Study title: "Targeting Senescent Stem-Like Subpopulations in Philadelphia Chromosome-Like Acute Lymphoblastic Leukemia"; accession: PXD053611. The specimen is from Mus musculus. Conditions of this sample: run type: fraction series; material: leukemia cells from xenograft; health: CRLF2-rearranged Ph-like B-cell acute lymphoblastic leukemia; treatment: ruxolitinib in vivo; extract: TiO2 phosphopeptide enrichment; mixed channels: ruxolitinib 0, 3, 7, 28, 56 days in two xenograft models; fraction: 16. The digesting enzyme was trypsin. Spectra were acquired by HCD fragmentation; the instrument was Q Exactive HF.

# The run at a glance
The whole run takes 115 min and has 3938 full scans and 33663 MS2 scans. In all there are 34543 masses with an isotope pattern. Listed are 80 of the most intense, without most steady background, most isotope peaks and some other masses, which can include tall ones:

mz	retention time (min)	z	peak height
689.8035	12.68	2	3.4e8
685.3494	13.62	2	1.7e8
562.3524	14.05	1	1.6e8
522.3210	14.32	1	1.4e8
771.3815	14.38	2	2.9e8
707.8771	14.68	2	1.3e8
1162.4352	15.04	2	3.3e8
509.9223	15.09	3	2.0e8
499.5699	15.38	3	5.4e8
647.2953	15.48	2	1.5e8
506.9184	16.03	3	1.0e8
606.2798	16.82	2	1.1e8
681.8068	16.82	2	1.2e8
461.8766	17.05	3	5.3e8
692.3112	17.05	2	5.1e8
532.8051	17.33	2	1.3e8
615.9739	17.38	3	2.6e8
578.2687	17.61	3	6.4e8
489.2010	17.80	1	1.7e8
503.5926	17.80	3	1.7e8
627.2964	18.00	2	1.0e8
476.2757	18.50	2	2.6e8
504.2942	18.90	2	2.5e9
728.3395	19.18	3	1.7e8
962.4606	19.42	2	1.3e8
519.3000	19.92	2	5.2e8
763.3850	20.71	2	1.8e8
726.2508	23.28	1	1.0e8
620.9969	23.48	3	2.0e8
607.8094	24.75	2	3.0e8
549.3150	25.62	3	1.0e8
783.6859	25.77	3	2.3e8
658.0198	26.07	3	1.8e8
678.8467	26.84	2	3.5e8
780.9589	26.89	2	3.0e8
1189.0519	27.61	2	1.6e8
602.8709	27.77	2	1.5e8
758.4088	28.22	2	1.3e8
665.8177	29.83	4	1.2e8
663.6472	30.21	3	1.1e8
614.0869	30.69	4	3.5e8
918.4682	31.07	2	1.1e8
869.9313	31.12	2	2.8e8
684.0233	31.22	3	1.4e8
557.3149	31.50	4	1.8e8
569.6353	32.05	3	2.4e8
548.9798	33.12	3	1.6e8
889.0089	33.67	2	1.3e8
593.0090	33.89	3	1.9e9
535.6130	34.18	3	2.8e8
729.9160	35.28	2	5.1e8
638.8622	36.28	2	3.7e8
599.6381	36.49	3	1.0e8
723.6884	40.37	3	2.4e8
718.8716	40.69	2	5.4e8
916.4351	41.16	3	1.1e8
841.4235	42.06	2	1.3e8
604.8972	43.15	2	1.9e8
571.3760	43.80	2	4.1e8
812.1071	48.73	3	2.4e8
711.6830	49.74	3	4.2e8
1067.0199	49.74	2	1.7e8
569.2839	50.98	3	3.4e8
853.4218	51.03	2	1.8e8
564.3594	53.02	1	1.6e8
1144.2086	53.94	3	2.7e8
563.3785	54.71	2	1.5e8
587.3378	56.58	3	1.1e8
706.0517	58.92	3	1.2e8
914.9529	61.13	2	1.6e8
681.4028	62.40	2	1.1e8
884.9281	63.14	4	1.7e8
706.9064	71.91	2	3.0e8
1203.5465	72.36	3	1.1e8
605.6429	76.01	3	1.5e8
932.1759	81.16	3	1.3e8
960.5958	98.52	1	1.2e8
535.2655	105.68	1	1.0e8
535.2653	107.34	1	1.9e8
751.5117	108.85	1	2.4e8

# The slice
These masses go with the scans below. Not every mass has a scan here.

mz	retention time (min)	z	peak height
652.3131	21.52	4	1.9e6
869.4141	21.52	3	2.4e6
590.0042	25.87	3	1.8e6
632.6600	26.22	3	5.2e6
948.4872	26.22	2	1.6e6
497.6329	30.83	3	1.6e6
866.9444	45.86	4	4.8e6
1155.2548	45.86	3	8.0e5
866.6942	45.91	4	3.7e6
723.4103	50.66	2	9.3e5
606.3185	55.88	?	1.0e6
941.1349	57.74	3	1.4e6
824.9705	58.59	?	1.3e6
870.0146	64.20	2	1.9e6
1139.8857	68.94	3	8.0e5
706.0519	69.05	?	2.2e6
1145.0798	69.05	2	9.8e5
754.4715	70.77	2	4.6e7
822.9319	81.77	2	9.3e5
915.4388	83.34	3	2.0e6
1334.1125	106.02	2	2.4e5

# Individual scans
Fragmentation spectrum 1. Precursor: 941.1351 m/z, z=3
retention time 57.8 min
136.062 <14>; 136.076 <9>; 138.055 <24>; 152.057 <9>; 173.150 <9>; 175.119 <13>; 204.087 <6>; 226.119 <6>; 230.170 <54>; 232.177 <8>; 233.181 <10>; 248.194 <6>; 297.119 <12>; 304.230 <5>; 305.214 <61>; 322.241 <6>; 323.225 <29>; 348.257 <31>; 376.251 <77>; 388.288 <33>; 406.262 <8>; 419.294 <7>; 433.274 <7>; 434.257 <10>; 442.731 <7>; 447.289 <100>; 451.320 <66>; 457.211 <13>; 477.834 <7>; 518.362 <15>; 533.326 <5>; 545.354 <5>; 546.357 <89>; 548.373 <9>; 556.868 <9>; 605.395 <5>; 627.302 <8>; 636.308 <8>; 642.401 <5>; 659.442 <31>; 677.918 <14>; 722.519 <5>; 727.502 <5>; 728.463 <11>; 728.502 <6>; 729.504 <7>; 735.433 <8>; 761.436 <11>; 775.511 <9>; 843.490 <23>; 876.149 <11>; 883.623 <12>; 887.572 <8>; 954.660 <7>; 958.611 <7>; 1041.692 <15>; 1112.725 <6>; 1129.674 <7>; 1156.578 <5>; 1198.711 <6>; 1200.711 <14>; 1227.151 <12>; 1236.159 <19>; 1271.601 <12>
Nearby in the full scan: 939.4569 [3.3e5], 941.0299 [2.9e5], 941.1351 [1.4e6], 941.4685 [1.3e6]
Annotation:
y1 +K[TMTpro]	451.320
y2 +K[TMTpro]	883.623
y3 +A	954.660
y3^2+	477.834
y4 +S	1041.692
y5 +A	1112.725
y5^2+	556.868
y7^2+ +GN	642.401
y8^2+ +A	677.918
y9^2+ +D	735.433
b1 +[TMTpro]-A	376.251
b2 +A	447.289
b3 +V	546.357
b4 +L	659.442
b5-H3PO4	728.463
b6-H3PO4	843.490
a1	348.257
a2	419.294
a3	518.362
cleaved tag	305.214
What it could be:
1. [TMTpro]-AAVLS[Phospho]DS[Phospho]EDDAGNASAK[TMTpro]K[TMTpro] [firm]

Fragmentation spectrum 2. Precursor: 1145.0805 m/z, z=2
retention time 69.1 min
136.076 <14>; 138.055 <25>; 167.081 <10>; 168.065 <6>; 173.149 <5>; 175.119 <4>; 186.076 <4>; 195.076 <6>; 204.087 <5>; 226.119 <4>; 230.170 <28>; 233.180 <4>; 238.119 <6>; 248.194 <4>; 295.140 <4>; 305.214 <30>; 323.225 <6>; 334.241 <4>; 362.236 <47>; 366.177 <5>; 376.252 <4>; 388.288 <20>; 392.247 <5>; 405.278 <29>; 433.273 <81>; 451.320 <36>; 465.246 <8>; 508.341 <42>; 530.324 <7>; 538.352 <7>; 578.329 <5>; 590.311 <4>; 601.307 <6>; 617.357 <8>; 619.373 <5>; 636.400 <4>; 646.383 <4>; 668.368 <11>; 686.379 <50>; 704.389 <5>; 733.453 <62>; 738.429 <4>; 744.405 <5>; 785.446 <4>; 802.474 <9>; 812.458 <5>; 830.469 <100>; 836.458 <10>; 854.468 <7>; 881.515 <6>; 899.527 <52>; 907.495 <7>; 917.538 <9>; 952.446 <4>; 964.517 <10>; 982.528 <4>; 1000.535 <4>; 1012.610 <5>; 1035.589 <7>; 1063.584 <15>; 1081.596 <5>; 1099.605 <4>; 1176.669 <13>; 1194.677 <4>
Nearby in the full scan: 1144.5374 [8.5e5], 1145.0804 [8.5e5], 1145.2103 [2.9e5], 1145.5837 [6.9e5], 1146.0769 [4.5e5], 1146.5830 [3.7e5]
Annotation:
y1 +K[TMTpro]	451.320
y2 +G	508.341
y3 +Q	636.400
y4 +P	733.453
b1 +[TMTpro]-G	362.236
b2 +A	433.273
b3 +P	530.324
b4 +S	617.357
b7 +S[Phospho]PA	952.446
y3-NH3	619.373
y5-H3PO4	802.474
y6-H3PO4	899.527
y7-H3PO4	1012.610
y12-H2O^2+	744.405
b5-H3PO4	686.379
b7-H3PO4	854.468
b9-H3PO4	982.528
b10-H3PO4	1081.596
b11-H3PO4	1194.677
a1	334.241
a2	405.278
internal PQ	226.119
cleaved tag	305.214
What it could be:
1. [TMTpro]-GAPSS[Phospho]PAAGVLPS[Phospho]PQGK[TMTpro] [firm]

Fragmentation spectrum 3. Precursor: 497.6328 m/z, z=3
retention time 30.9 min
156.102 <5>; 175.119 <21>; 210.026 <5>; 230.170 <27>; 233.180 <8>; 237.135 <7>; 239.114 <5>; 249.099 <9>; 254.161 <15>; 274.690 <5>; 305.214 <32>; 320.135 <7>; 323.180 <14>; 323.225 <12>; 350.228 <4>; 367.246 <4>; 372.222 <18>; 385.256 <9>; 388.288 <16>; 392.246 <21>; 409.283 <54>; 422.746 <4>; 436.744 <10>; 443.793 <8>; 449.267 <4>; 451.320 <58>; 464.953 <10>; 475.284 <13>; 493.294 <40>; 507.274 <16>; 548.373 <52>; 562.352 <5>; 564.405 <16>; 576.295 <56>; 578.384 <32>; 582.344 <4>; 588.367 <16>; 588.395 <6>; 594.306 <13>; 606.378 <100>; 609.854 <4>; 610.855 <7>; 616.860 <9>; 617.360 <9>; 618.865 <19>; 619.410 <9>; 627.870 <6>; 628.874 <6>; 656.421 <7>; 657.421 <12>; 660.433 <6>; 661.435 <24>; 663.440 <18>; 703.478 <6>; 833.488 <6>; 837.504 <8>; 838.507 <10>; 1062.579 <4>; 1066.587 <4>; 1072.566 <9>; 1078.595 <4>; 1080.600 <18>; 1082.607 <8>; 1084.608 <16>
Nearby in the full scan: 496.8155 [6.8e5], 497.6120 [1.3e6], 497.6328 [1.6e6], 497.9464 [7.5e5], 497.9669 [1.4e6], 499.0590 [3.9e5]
Annotation:
y1 +K[TMTpro]	451.320
y2 +P	548.373
y2^2+	274.690
y3 +A	619.410
b1 +[TMTpro]-S	392.246
b2 +T	493.294
b3 +L	606.378
b4^2+ +H	372.222
b5^2+ +E	436.744
b2-H2O	475.284
b3-H2O	588.367
a3	578.384
cleaved tag	305.214
What it could be:
1. [TMTpro]-STLHEAPK[TMTpro] [firm]

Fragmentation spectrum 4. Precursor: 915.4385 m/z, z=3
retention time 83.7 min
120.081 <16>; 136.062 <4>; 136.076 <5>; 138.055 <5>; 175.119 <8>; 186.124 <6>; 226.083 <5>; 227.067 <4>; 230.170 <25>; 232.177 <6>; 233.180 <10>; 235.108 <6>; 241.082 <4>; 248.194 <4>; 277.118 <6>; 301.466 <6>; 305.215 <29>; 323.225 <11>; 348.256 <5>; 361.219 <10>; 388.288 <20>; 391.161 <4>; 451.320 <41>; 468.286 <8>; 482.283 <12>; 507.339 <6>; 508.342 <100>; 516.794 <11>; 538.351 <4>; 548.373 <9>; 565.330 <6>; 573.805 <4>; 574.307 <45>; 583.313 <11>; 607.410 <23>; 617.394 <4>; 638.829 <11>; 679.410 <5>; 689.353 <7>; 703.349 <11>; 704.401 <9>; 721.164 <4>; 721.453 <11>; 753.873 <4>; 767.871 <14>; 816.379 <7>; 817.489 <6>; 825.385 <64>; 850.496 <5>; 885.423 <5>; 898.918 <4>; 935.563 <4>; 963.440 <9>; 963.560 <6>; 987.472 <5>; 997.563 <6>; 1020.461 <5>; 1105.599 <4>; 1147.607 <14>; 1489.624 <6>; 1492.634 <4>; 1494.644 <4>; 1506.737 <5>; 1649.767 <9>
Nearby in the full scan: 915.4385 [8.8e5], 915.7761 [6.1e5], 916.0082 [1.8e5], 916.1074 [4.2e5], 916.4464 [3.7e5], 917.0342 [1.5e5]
Annotation: none made
What it could be: none found

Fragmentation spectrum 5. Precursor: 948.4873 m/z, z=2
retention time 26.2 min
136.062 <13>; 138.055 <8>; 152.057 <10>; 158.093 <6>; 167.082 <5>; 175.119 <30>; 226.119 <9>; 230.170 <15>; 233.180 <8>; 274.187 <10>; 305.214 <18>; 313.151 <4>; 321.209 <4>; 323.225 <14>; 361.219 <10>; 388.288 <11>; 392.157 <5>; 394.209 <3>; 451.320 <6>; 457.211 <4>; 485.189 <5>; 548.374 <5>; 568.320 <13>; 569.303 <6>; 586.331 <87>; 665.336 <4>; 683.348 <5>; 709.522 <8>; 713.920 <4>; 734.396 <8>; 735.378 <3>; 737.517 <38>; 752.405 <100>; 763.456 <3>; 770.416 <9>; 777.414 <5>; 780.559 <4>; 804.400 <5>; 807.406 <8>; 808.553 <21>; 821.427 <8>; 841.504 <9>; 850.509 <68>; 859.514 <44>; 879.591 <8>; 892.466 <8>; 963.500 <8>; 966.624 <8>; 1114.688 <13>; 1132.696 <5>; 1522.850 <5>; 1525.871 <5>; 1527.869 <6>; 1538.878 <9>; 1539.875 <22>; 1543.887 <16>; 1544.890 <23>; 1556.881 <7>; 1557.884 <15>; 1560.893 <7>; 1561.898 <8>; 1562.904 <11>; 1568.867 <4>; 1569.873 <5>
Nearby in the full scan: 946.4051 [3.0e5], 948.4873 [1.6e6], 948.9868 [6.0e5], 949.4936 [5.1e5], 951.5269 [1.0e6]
Annotation:
y1 +R	175.119
y2 +V	274.187
y3 +S	361.219
y5 +PQ	586.331
b1 +[TMTpro]-K[TMTpro]	737.517
b2 +A	808.553
b3 +A	879.591
y1-NH3	158.093
y5-H2O	568.320
y5-NH3	569.303
y7-H3PO4	752.405
a1	709.522
a2	780.559
internal PQS	313.151
cleaved tag	305.214
What it could be:
1. [TMTpro]-K[TMTpro]AAS[Phospho]PS[Phospho]PQSVR [firm]

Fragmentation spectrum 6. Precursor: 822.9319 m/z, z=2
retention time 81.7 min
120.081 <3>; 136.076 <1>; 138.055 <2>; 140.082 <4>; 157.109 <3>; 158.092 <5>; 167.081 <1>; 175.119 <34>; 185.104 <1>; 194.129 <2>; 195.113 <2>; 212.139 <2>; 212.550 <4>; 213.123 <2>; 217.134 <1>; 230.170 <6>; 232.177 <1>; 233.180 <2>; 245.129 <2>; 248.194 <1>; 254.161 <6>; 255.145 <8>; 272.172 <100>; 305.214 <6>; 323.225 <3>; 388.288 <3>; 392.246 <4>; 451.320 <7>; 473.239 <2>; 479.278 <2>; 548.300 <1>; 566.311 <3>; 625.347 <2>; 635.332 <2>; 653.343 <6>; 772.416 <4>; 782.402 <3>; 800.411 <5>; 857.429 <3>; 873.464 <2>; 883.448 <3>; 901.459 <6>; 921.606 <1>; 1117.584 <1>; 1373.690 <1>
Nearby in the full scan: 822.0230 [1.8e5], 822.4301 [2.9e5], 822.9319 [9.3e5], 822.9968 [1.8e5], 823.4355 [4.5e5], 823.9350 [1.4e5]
Annotation:
y1 +R	175.119
y2 +P	272.172
b1 +[TMTpro]-S	392.246
b2 +S	479.278
b3 +S	566.311
b4 +S	653.343
b5 +F	800.411
b6 +T	901.459
b10	1373.690
y1-H2O	157.109
y1-NH3	158.092
y2-H2O	254.161
y2-NH3	255.145
b3-H2O	548.300
b4-H2O	635.332
b5-H2O	782.402
b6-H2O	883.448
a4	625.347
a5	772.416
a6	873.464
internal PF-CO	217.134
internal PF	245.129
internal PFID	473.239
F immonium	120.081
cleaved tag	305.214
What it could be:
1. [TMTpro]-SSSSFTPFIDPR [firm]

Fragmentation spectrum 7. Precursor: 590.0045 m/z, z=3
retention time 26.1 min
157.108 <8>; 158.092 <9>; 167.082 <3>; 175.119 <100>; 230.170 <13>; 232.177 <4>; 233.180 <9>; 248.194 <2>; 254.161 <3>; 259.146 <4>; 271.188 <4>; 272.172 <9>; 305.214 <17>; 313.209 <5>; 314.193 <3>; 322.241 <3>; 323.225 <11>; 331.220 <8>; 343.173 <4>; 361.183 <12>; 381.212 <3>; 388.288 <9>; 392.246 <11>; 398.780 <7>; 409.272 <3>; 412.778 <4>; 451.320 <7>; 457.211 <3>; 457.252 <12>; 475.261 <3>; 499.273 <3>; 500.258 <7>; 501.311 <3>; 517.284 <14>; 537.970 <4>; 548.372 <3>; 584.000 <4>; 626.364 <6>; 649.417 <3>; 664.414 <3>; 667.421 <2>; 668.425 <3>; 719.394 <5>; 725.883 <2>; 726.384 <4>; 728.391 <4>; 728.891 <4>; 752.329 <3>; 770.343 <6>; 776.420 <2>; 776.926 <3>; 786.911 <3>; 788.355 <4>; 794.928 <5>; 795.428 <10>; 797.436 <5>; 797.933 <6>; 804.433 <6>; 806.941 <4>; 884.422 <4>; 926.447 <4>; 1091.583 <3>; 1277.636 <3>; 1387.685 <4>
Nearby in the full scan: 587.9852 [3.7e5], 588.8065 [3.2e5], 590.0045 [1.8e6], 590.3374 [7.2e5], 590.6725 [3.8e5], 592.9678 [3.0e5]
Annotation:
y1 +R	175.119
y2 +R	331.220
y4 +GE	517.284
y4^2+	259.146
b1 +[TMTpro]-S	392.246
b2^2+ +K[TMTpro]	412.778
b7^2+	626.364
b9^2+ +GE	719.394
y1-H2O	157.108
y1-NH3	158.092
y2-H2O	313.209
y2-NH3	314.193
y4-H2O	499.273
y4-NH3	500.258
y9-H2O	926.447
prec-H2O^3+	584.000
internal GER	343.173
cleaved tag	305.214
What it could be:
1. [TMTpro]-SK[TMTpro]PAGSDGERR [firm]

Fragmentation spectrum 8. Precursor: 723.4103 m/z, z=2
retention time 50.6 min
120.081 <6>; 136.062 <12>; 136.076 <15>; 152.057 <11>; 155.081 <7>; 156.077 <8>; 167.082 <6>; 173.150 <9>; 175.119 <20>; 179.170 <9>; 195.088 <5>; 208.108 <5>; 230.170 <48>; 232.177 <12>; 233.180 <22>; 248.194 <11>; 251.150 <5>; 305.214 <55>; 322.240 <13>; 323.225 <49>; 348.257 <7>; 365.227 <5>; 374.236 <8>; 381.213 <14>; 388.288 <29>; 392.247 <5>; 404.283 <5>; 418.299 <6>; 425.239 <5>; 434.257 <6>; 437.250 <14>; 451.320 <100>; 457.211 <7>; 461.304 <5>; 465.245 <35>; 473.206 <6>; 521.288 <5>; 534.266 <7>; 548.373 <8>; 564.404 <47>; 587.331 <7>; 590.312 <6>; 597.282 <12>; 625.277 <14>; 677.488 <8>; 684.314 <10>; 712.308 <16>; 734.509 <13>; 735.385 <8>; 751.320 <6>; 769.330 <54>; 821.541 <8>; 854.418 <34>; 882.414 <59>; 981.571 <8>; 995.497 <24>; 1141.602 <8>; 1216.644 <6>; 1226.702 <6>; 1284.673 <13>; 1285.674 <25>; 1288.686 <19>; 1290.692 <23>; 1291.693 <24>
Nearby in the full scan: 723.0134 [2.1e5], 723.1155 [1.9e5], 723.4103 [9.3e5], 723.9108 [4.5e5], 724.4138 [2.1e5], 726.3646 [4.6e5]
Annotation:
y1 +K[TMTpro]	451.320
y2 +L	564.404
y3 +I	677.488
y4 +G	734.509
y5 +S	821.541
y6 +C[Carbamidomethyl]	981.571
b1 +[TMTpro]-C[Carbamidomethyl]	465.245
b2 +C[Carbamidomethyl]	625.277
b3 +S	712.308
b4 +G	769.330
b5 +I	882.414
b6 +L	995.497
b4-H2O	751.320
a1	437.250
a2	597.282
a3	684.314
a5	854.418
cleaved tag	305.214
What it could be:
1. [TMTpro]-C[Carbamidomethyl]C[Carbamidomethyl]SGILK[TMTpro] [firm]

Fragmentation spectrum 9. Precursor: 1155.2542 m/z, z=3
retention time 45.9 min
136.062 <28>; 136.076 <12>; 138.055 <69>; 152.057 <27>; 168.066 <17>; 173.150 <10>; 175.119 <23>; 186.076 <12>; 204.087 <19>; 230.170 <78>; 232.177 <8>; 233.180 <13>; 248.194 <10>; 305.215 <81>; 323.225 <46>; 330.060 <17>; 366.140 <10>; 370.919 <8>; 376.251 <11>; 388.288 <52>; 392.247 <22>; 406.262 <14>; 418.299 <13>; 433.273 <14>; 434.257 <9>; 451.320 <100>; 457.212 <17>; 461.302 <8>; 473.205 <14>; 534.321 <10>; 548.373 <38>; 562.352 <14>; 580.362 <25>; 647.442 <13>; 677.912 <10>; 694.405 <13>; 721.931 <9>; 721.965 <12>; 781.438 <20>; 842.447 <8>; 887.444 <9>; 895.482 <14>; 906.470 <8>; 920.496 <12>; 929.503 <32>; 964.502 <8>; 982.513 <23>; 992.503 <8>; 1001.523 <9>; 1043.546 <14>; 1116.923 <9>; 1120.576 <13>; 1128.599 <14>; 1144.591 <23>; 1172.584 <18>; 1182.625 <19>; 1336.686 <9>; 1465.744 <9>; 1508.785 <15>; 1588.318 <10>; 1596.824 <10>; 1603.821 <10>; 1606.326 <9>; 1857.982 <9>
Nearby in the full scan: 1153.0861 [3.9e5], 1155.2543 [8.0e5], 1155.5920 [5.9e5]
Annotation:
y1 +K[TMTpro]	451.320
y2 +E	580.362
y3 +N	694.405
y4 +S	781.438
y5 +N	895.482
y6 +S	982.513
y8 +SL	1182.625
y11 +PTQ	1508.785
b1 +[TMTpro]-S	392.247
b6	887.444
b7 +R	1043.546
b8 +E	1172.584
y2-H2O	562.352
y6-H2O	964.502
b12-H3PO4	1857.982
b12-H3PO4^2+	929.503
b20-H3PO4^2+	1336.686
a8	1144.591
Y immonium	136.076
cleaved tag	305.215
What it could be:
1. [TMTpro]-STGSSYREPK[TMTpro]SS[Phospho]PTQSLSNSNEK[TMTpro] [good]
2. [TMTpro]-STGSSYREPK[TMTpro]S[Phospho]SPTQSLSNSNEK[TMTpro] [speculative]
The fragments leave the site open.

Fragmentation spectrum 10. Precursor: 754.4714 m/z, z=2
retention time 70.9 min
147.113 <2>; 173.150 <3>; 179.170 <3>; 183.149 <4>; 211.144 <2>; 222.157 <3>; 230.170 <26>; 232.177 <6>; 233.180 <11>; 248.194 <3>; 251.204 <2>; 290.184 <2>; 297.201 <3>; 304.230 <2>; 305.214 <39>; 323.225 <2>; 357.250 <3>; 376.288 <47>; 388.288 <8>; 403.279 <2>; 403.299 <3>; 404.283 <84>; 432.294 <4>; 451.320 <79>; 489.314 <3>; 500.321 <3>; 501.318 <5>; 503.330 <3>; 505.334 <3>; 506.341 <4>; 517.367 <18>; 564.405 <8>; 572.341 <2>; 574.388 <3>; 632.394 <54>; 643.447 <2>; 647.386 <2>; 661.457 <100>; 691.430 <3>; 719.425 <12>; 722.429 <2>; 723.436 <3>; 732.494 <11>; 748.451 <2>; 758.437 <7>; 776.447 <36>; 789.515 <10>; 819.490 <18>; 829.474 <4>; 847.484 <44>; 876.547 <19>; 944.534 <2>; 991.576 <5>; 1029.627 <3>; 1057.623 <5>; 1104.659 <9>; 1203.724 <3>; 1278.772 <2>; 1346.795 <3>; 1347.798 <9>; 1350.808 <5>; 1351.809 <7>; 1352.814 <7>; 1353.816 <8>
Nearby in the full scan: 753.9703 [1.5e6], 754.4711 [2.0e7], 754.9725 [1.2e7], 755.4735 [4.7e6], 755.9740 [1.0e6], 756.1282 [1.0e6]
Annotation:
y1 +K[TMTpro]	451.320
y2 +I	564.405
y3 +P	661.457
y4 +A	732.494
y5 +G	789.515
y6 +S	876.547
y7 +D	991.576
y8 +L	1104.659
b1 +[TMTpro]-V	404.283
b2 +L	517.367
b3 +D	632.394
b4 +S	719.425
b5 +G	776.447
b6 +A	847.484
b7 +P	944.534
b8 +I	1057.623
y3-H2O	643.447
b5-H2O	758.437
b6-H2O	829.474
a1	376.288
a4	691.430
a5	748.451
a6	819.490
a8	1029.627
internal PI-CO	183.149
internal PI	211.144
cleaved tag	305.214
What it could be:
1. [TMTpro]-VLDSGAPIK[TMTpro] [firm]

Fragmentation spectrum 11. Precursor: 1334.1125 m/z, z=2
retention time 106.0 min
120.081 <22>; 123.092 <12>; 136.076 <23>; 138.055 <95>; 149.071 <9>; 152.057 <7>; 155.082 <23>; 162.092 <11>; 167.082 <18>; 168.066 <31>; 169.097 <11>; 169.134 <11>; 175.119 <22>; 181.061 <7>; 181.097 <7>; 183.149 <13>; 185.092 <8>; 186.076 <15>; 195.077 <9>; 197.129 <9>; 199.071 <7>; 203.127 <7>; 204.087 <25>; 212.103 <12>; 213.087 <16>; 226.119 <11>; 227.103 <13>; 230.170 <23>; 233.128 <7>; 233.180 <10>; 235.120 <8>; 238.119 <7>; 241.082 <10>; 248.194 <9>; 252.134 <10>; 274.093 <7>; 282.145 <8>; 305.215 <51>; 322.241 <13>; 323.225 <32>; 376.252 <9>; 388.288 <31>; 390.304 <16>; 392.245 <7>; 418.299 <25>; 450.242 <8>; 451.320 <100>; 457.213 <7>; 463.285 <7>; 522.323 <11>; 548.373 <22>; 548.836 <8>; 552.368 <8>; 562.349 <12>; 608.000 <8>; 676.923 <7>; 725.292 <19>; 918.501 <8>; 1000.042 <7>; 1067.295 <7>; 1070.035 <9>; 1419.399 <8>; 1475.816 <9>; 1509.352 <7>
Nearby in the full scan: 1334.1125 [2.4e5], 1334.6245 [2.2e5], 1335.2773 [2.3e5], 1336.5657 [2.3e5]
Annotation: none made
What it could be: not identified

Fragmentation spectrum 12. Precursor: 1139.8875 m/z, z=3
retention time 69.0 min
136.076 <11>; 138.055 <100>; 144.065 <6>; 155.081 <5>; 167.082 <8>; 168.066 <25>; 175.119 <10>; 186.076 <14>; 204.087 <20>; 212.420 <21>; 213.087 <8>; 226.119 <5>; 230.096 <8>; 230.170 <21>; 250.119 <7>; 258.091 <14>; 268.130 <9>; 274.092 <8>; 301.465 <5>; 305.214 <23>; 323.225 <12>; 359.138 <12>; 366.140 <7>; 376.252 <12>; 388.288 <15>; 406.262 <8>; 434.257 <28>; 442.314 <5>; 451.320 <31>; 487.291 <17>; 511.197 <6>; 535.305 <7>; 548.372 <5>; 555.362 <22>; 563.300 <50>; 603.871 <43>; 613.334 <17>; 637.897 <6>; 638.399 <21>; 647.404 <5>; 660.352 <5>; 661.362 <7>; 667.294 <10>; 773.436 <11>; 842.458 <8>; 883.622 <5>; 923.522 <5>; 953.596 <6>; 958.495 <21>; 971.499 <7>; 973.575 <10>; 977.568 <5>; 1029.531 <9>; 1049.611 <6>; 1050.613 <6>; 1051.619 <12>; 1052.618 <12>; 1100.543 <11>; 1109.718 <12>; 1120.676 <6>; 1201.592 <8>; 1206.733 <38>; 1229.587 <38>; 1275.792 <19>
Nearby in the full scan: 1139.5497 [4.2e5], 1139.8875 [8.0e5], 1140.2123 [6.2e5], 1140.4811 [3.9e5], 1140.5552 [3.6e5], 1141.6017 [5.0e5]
Annotation:
y1 +K[TMTpro]	451.320
y2 +K[TMTpro]	883.622
y2^2+	442.314
y4 +PE	1109.718
y4^2+	555.362
b1 +[TMTpro]-E	434.257
b2 +E	563.300
b3 +P	660.352
b4 +L	773.436
y6-H3PO4	1275.792
y6-H3PO4^2+	638.399
b5-H3PO4	842.458
b6-H3PO4	971.499
b7-H3PO4	1100.543
b8-H3PO4	1229.587
a1	406.262
a2	535.305
internal PC[Carbamidomethyl]T	359.138
cleaved tag	305.214
What it could be:
1. [TMTpro]-EEPLS[Phospho]EEEPC[Carbamidomethyl]TSTAVPS[Phospho]PEK[TMTpro]K[TMTpro] with an M+1 precursor [good]

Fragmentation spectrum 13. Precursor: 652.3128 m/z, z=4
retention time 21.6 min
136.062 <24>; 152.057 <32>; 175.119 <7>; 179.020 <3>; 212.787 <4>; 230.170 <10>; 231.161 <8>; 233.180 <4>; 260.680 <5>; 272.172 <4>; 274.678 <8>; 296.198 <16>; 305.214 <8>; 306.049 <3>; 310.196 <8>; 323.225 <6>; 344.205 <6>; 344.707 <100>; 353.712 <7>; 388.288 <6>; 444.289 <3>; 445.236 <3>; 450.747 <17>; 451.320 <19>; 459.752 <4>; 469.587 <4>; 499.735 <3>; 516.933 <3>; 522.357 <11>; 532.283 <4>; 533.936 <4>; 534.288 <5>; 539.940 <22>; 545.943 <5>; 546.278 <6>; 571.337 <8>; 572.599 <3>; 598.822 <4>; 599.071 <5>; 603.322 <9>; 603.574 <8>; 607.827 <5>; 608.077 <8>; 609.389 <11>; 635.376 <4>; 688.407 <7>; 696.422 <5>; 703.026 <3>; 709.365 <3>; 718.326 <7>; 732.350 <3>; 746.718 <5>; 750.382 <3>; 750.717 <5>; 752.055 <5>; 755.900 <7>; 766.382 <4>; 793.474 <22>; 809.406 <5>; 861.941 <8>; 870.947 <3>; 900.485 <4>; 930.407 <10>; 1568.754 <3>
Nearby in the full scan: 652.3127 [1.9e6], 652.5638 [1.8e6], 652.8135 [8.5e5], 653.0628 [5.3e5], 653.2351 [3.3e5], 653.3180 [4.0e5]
Annotation:
y1 +K[TMTpro]	451.320
y2 +A	522.357
y3 +S	609.389
y4 +S	696.422
y5 +P	793.474
b1^2+ +[TMTpro]-R	231.161
b2^2+ +S	274.678
b3^2+ +A	310.196
b6^2+ +S[Phospho]PD	499.735
y11-H3PO4^2+	755.900
y13-H3PO4^2+	861.941
b4-H3PO4	688.407
b4-H3PO4^2+	344.707
b6-H3PO4	900.485
b6-H3PO4^2+	450.747
b7-H3PO4^2+	532.283
cleaved tag	305.214
What it could be:
1. [TMTpro]-RSAS[Phospho]PDYNRTNS[Phospho]PSSAK[TMTpro] [good]
2. [TMTpro]-RSAS[Phospho]PDYNRT[Phospho]NSPSSAK[TMTpro] [speculative]
The fragments leave the site open.

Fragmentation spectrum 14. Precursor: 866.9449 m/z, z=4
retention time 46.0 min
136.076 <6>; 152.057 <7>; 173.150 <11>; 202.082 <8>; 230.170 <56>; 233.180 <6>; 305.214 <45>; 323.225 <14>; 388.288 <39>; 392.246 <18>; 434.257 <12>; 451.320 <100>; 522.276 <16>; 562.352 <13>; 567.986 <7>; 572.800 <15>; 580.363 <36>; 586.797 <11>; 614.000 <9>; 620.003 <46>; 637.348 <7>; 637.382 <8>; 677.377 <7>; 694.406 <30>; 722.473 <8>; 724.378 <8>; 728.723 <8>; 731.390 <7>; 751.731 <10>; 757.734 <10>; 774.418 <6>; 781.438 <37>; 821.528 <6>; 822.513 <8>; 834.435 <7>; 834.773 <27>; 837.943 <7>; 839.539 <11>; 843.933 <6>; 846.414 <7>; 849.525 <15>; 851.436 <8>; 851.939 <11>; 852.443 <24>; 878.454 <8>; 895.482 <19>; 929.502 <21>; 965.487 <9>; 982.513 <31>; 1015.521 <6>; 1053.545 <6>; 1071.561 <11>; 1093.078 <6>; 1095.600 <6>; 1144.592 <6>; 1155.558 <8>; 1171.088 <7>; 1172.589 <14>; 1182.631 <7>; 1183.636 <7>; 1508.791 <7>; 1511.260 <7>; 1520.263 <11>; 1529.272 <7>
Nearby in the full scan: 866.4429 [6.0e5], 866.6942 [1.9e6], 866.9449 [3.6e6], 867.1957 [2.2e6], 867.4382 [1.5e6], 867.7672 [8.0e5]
Annotation:
y1 +K[TMTpro]	451.320
y2 +E	580.363
y3 +N	694.406
y4 +S	781.438
y5 +N	895.482
y6 +S	982.513
y7 +L	1095.600
y8 +S	1182.631
y11 +PTQ	1508.791
b1 +[TMTpro]-S	392.246
b4 +TGS	637.348
b5 +S	724.378
b7^2+ +YR	522.276
b8 +E	1172.589
b8^2+	586.797
b10^3+ +PK[TMTpro]	567.986
y2-H2O	562.352
y3-NH3	677.377
y5-NH3	878.454
y6-NH3	965.487
b8-NH3	1155.558
b12-H3PO4^2+	929.502
a8	1144.592
internal SN	202.082
Y immonium	136.076
cleaved tag	305.214
y8 isotope	1183.636
What it could be:
1. [TMTpro]-STGSSYREPK[TMTpro]SS[Phospho]PTQSLSNSNEK[TMTpro] with an M+1 precursor [fair]
2. [TMTpro]-STGSSYREPK[TMTpro]S[Phospho]SPTQSLSNSNEK[TMTpro] with an M+1 precursor [speculative]
The fragments leave the site open.

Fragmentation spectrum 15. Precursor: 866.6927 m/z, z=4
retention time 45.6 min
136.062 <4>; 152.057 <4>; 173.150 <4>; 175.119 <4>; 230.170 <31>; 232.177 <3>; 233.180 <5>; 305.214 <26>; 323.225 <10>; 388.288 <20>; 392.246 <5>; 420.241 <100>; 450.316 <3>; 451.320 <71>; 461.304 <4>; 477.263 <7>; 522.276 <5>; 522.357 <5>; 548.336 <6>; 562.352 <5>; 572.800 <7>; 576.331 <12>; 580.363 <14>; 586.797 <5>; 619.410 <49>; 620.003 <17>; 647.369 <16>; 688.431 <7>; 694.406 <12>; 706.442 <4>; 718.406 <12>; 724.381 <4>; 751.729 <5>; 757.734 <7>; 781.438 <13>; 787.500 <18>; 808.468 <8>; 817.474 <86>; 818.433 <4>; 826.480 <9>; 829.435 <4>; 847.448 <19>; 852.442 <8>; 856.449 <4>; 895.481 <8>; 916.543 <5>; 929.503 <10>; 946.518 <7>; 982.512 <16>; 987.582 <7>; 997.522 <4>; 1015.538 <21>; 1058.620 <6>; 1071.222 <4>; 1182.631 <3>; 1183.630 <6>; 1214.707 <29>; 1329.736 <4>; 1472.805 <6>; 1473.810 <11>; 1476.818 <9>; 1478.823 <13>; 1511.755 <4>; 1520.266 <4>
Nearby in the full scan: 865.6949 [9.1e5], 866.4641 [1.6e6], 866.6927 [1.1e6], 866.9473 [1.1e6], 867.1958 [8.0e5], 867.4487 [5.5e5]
The same neutral mass as scan 9, at another charge and at about the same time. The peaks in common include scan 9's b1, y1, y2, y3, y4, y5, y6 and y8.
Annotation:
y1 +K[TMTpro]	451.320
y2 +E	580.363
y3 +N	694.406
y4 +S	781.438
y5 +N	895.481
y6 +S	982.512
y8 +SL	1182.631
b1 +[TMTpro]-S	392.246
b5	724.381
b7^2+ +YR	522.276
b8^2+ +E	586.797
y2-H2O	562.352
b12-H3PO4^2+	929.503
cleaved tag	305.214
What it could be:
1. [TMTpro]-STGSSYREPK[TMTpro]SS[Phospho]PTQSLSNSNEK[TMTpro] [fair]
2. [TMTpro]-STGSSYREPK[TMTpro]S[Phospho]SPTQSLSNSNEK[TMTpro] [speculative]
The fragments leave the site open.

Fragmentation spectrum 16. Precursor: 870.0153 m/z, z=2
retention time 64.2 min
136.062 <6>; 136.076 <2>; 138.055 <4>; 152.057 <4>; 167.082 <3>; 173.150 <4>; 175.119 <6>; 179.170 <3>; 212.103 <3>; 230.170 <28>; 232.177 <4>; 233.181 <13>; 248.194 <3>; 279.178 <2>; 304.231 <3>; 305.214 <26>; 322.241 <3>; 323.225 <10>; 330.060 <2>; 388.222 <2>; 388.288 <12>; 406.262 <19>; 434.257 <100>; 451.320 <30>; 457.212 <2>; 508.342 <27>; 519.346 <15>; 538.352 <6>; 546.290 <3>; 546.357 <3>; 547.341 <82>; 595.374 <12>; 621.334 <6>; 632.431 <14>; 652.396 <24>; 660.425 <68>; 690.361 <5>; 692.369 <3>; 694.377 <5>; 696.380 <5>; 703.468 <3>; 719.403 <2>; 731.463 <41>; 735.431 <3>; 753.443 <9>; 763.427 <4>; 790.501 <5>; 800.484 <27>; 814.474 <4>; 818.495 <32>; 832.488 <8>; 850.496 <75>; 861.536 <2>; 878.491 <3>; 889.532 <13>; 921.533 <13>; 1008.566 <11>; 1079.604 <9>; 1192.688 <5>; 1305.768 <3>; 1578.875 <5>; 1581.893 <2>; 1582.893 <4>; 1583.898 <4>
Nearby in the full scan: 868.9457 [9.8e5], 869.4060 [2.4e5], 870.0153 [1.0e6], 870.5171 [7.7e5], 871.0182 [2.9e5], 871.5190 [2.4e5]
Annotation:
y1 +K[TMTpro]	451.320
y2 +G	508.342
y3 +S	595.374
y4 +G	652.396
y5 +T	753.443
y6 +P	850.496
y7 +A	921.533
y8 +S	1008.566
y9 +A	1079.604
y10 +L	1192.688
y11 +L	1305.768
b1 +[TMTpro]-E	434.257
b2 +L	547.341
b3 +L	660.425
b4 +A	731.463
b5 +S	818.495
b6 +A	889.532
y5-H2O	735.431
y6-H2O	832.488
b5-H2O	800.484
a1	406.262
a2	519.346
a3	632.431
a4	703.468
a5	790.501
a6	861.536
cleaved tag	305.214
What it could be:
1. [TMTpro]-ELLASAPTGSGK[TMTpro] [firm]

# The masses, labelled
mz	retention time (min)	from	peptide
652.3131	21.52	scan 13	[TMTpro]-RSAS[Phospho]PDYNRTNS[Phospho]PSSAK[TMTpro] (site uncertain)
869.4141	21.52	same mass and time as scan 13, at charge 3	[TMTpro]-RSAS[Phospho]PDYNRTNS[Phospho]PSSAK[TMTpro] (site uncertain)
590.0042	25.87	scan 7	[TMTpro]-SK[TMTpro]PAGSDGERR
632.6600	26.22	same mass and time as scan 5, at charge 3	[TMTpro]-K[TMTpro]AAS[Phospho]PS[Phospho]PQSVR
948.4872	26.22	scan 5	[TMTpro]-K[TMTpro]AAS[Phospho]PS[Phospho]PQSVR
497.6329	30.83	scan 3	[TMTpro]-STLHEAPK[TMTpro]
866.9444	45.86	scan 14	[TMTpro]-STGSSYREPK[TMTpro]SS[Phospho]PTQSLSNSNEK[TMTpro] with an M+1 precursor (site uncertain)
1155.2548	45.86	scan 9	[TMTpro]-STGSSYREPK[TMTpro]SS[Phospho]PTQSLSNSNEK[TMTpro] (site uncertain)
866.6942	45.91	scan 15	[TMTpro]-STGSSYREPK[TMTpro]SS[Phospho]PTQSLSNSNEK[TMTpro] (site uncertain)
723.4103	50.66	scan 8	[TMTpro]-C[Carbamidomethyl]C[Carbamidomethyl]SGILK[TMTpro]
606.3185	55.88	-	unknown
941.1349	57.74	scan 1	[TMTpro]-AAVLS[Phospho]DS[Phospho]EDDAGNASAK[TMTpro]K[TMTpro]
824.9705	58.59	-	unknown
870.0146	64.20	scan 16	[TMTpro]-ELLASAPTGSGK[TMTpro]
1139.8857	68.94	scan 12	[TMTpro]-EEPLS[Phospho]EEEPC[Carbamidomethyl]TSTAVPS[Phospho]PEK[TMTpro]K[TMTpro] with an M+1 precursor
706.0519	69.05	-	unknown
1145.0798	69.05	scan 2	[TMTpro]-GAPSS[Phospho]PAAGVLPS[Phospho]PQGK[TMTpro]
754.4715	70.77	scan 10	[TMTpro]-VLDSGAPIK[TMTpro]
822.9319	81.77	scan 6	[TMTpro]-SSSSFTPFIDPR
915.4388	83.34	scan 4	unknown
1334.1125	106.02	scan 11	unknown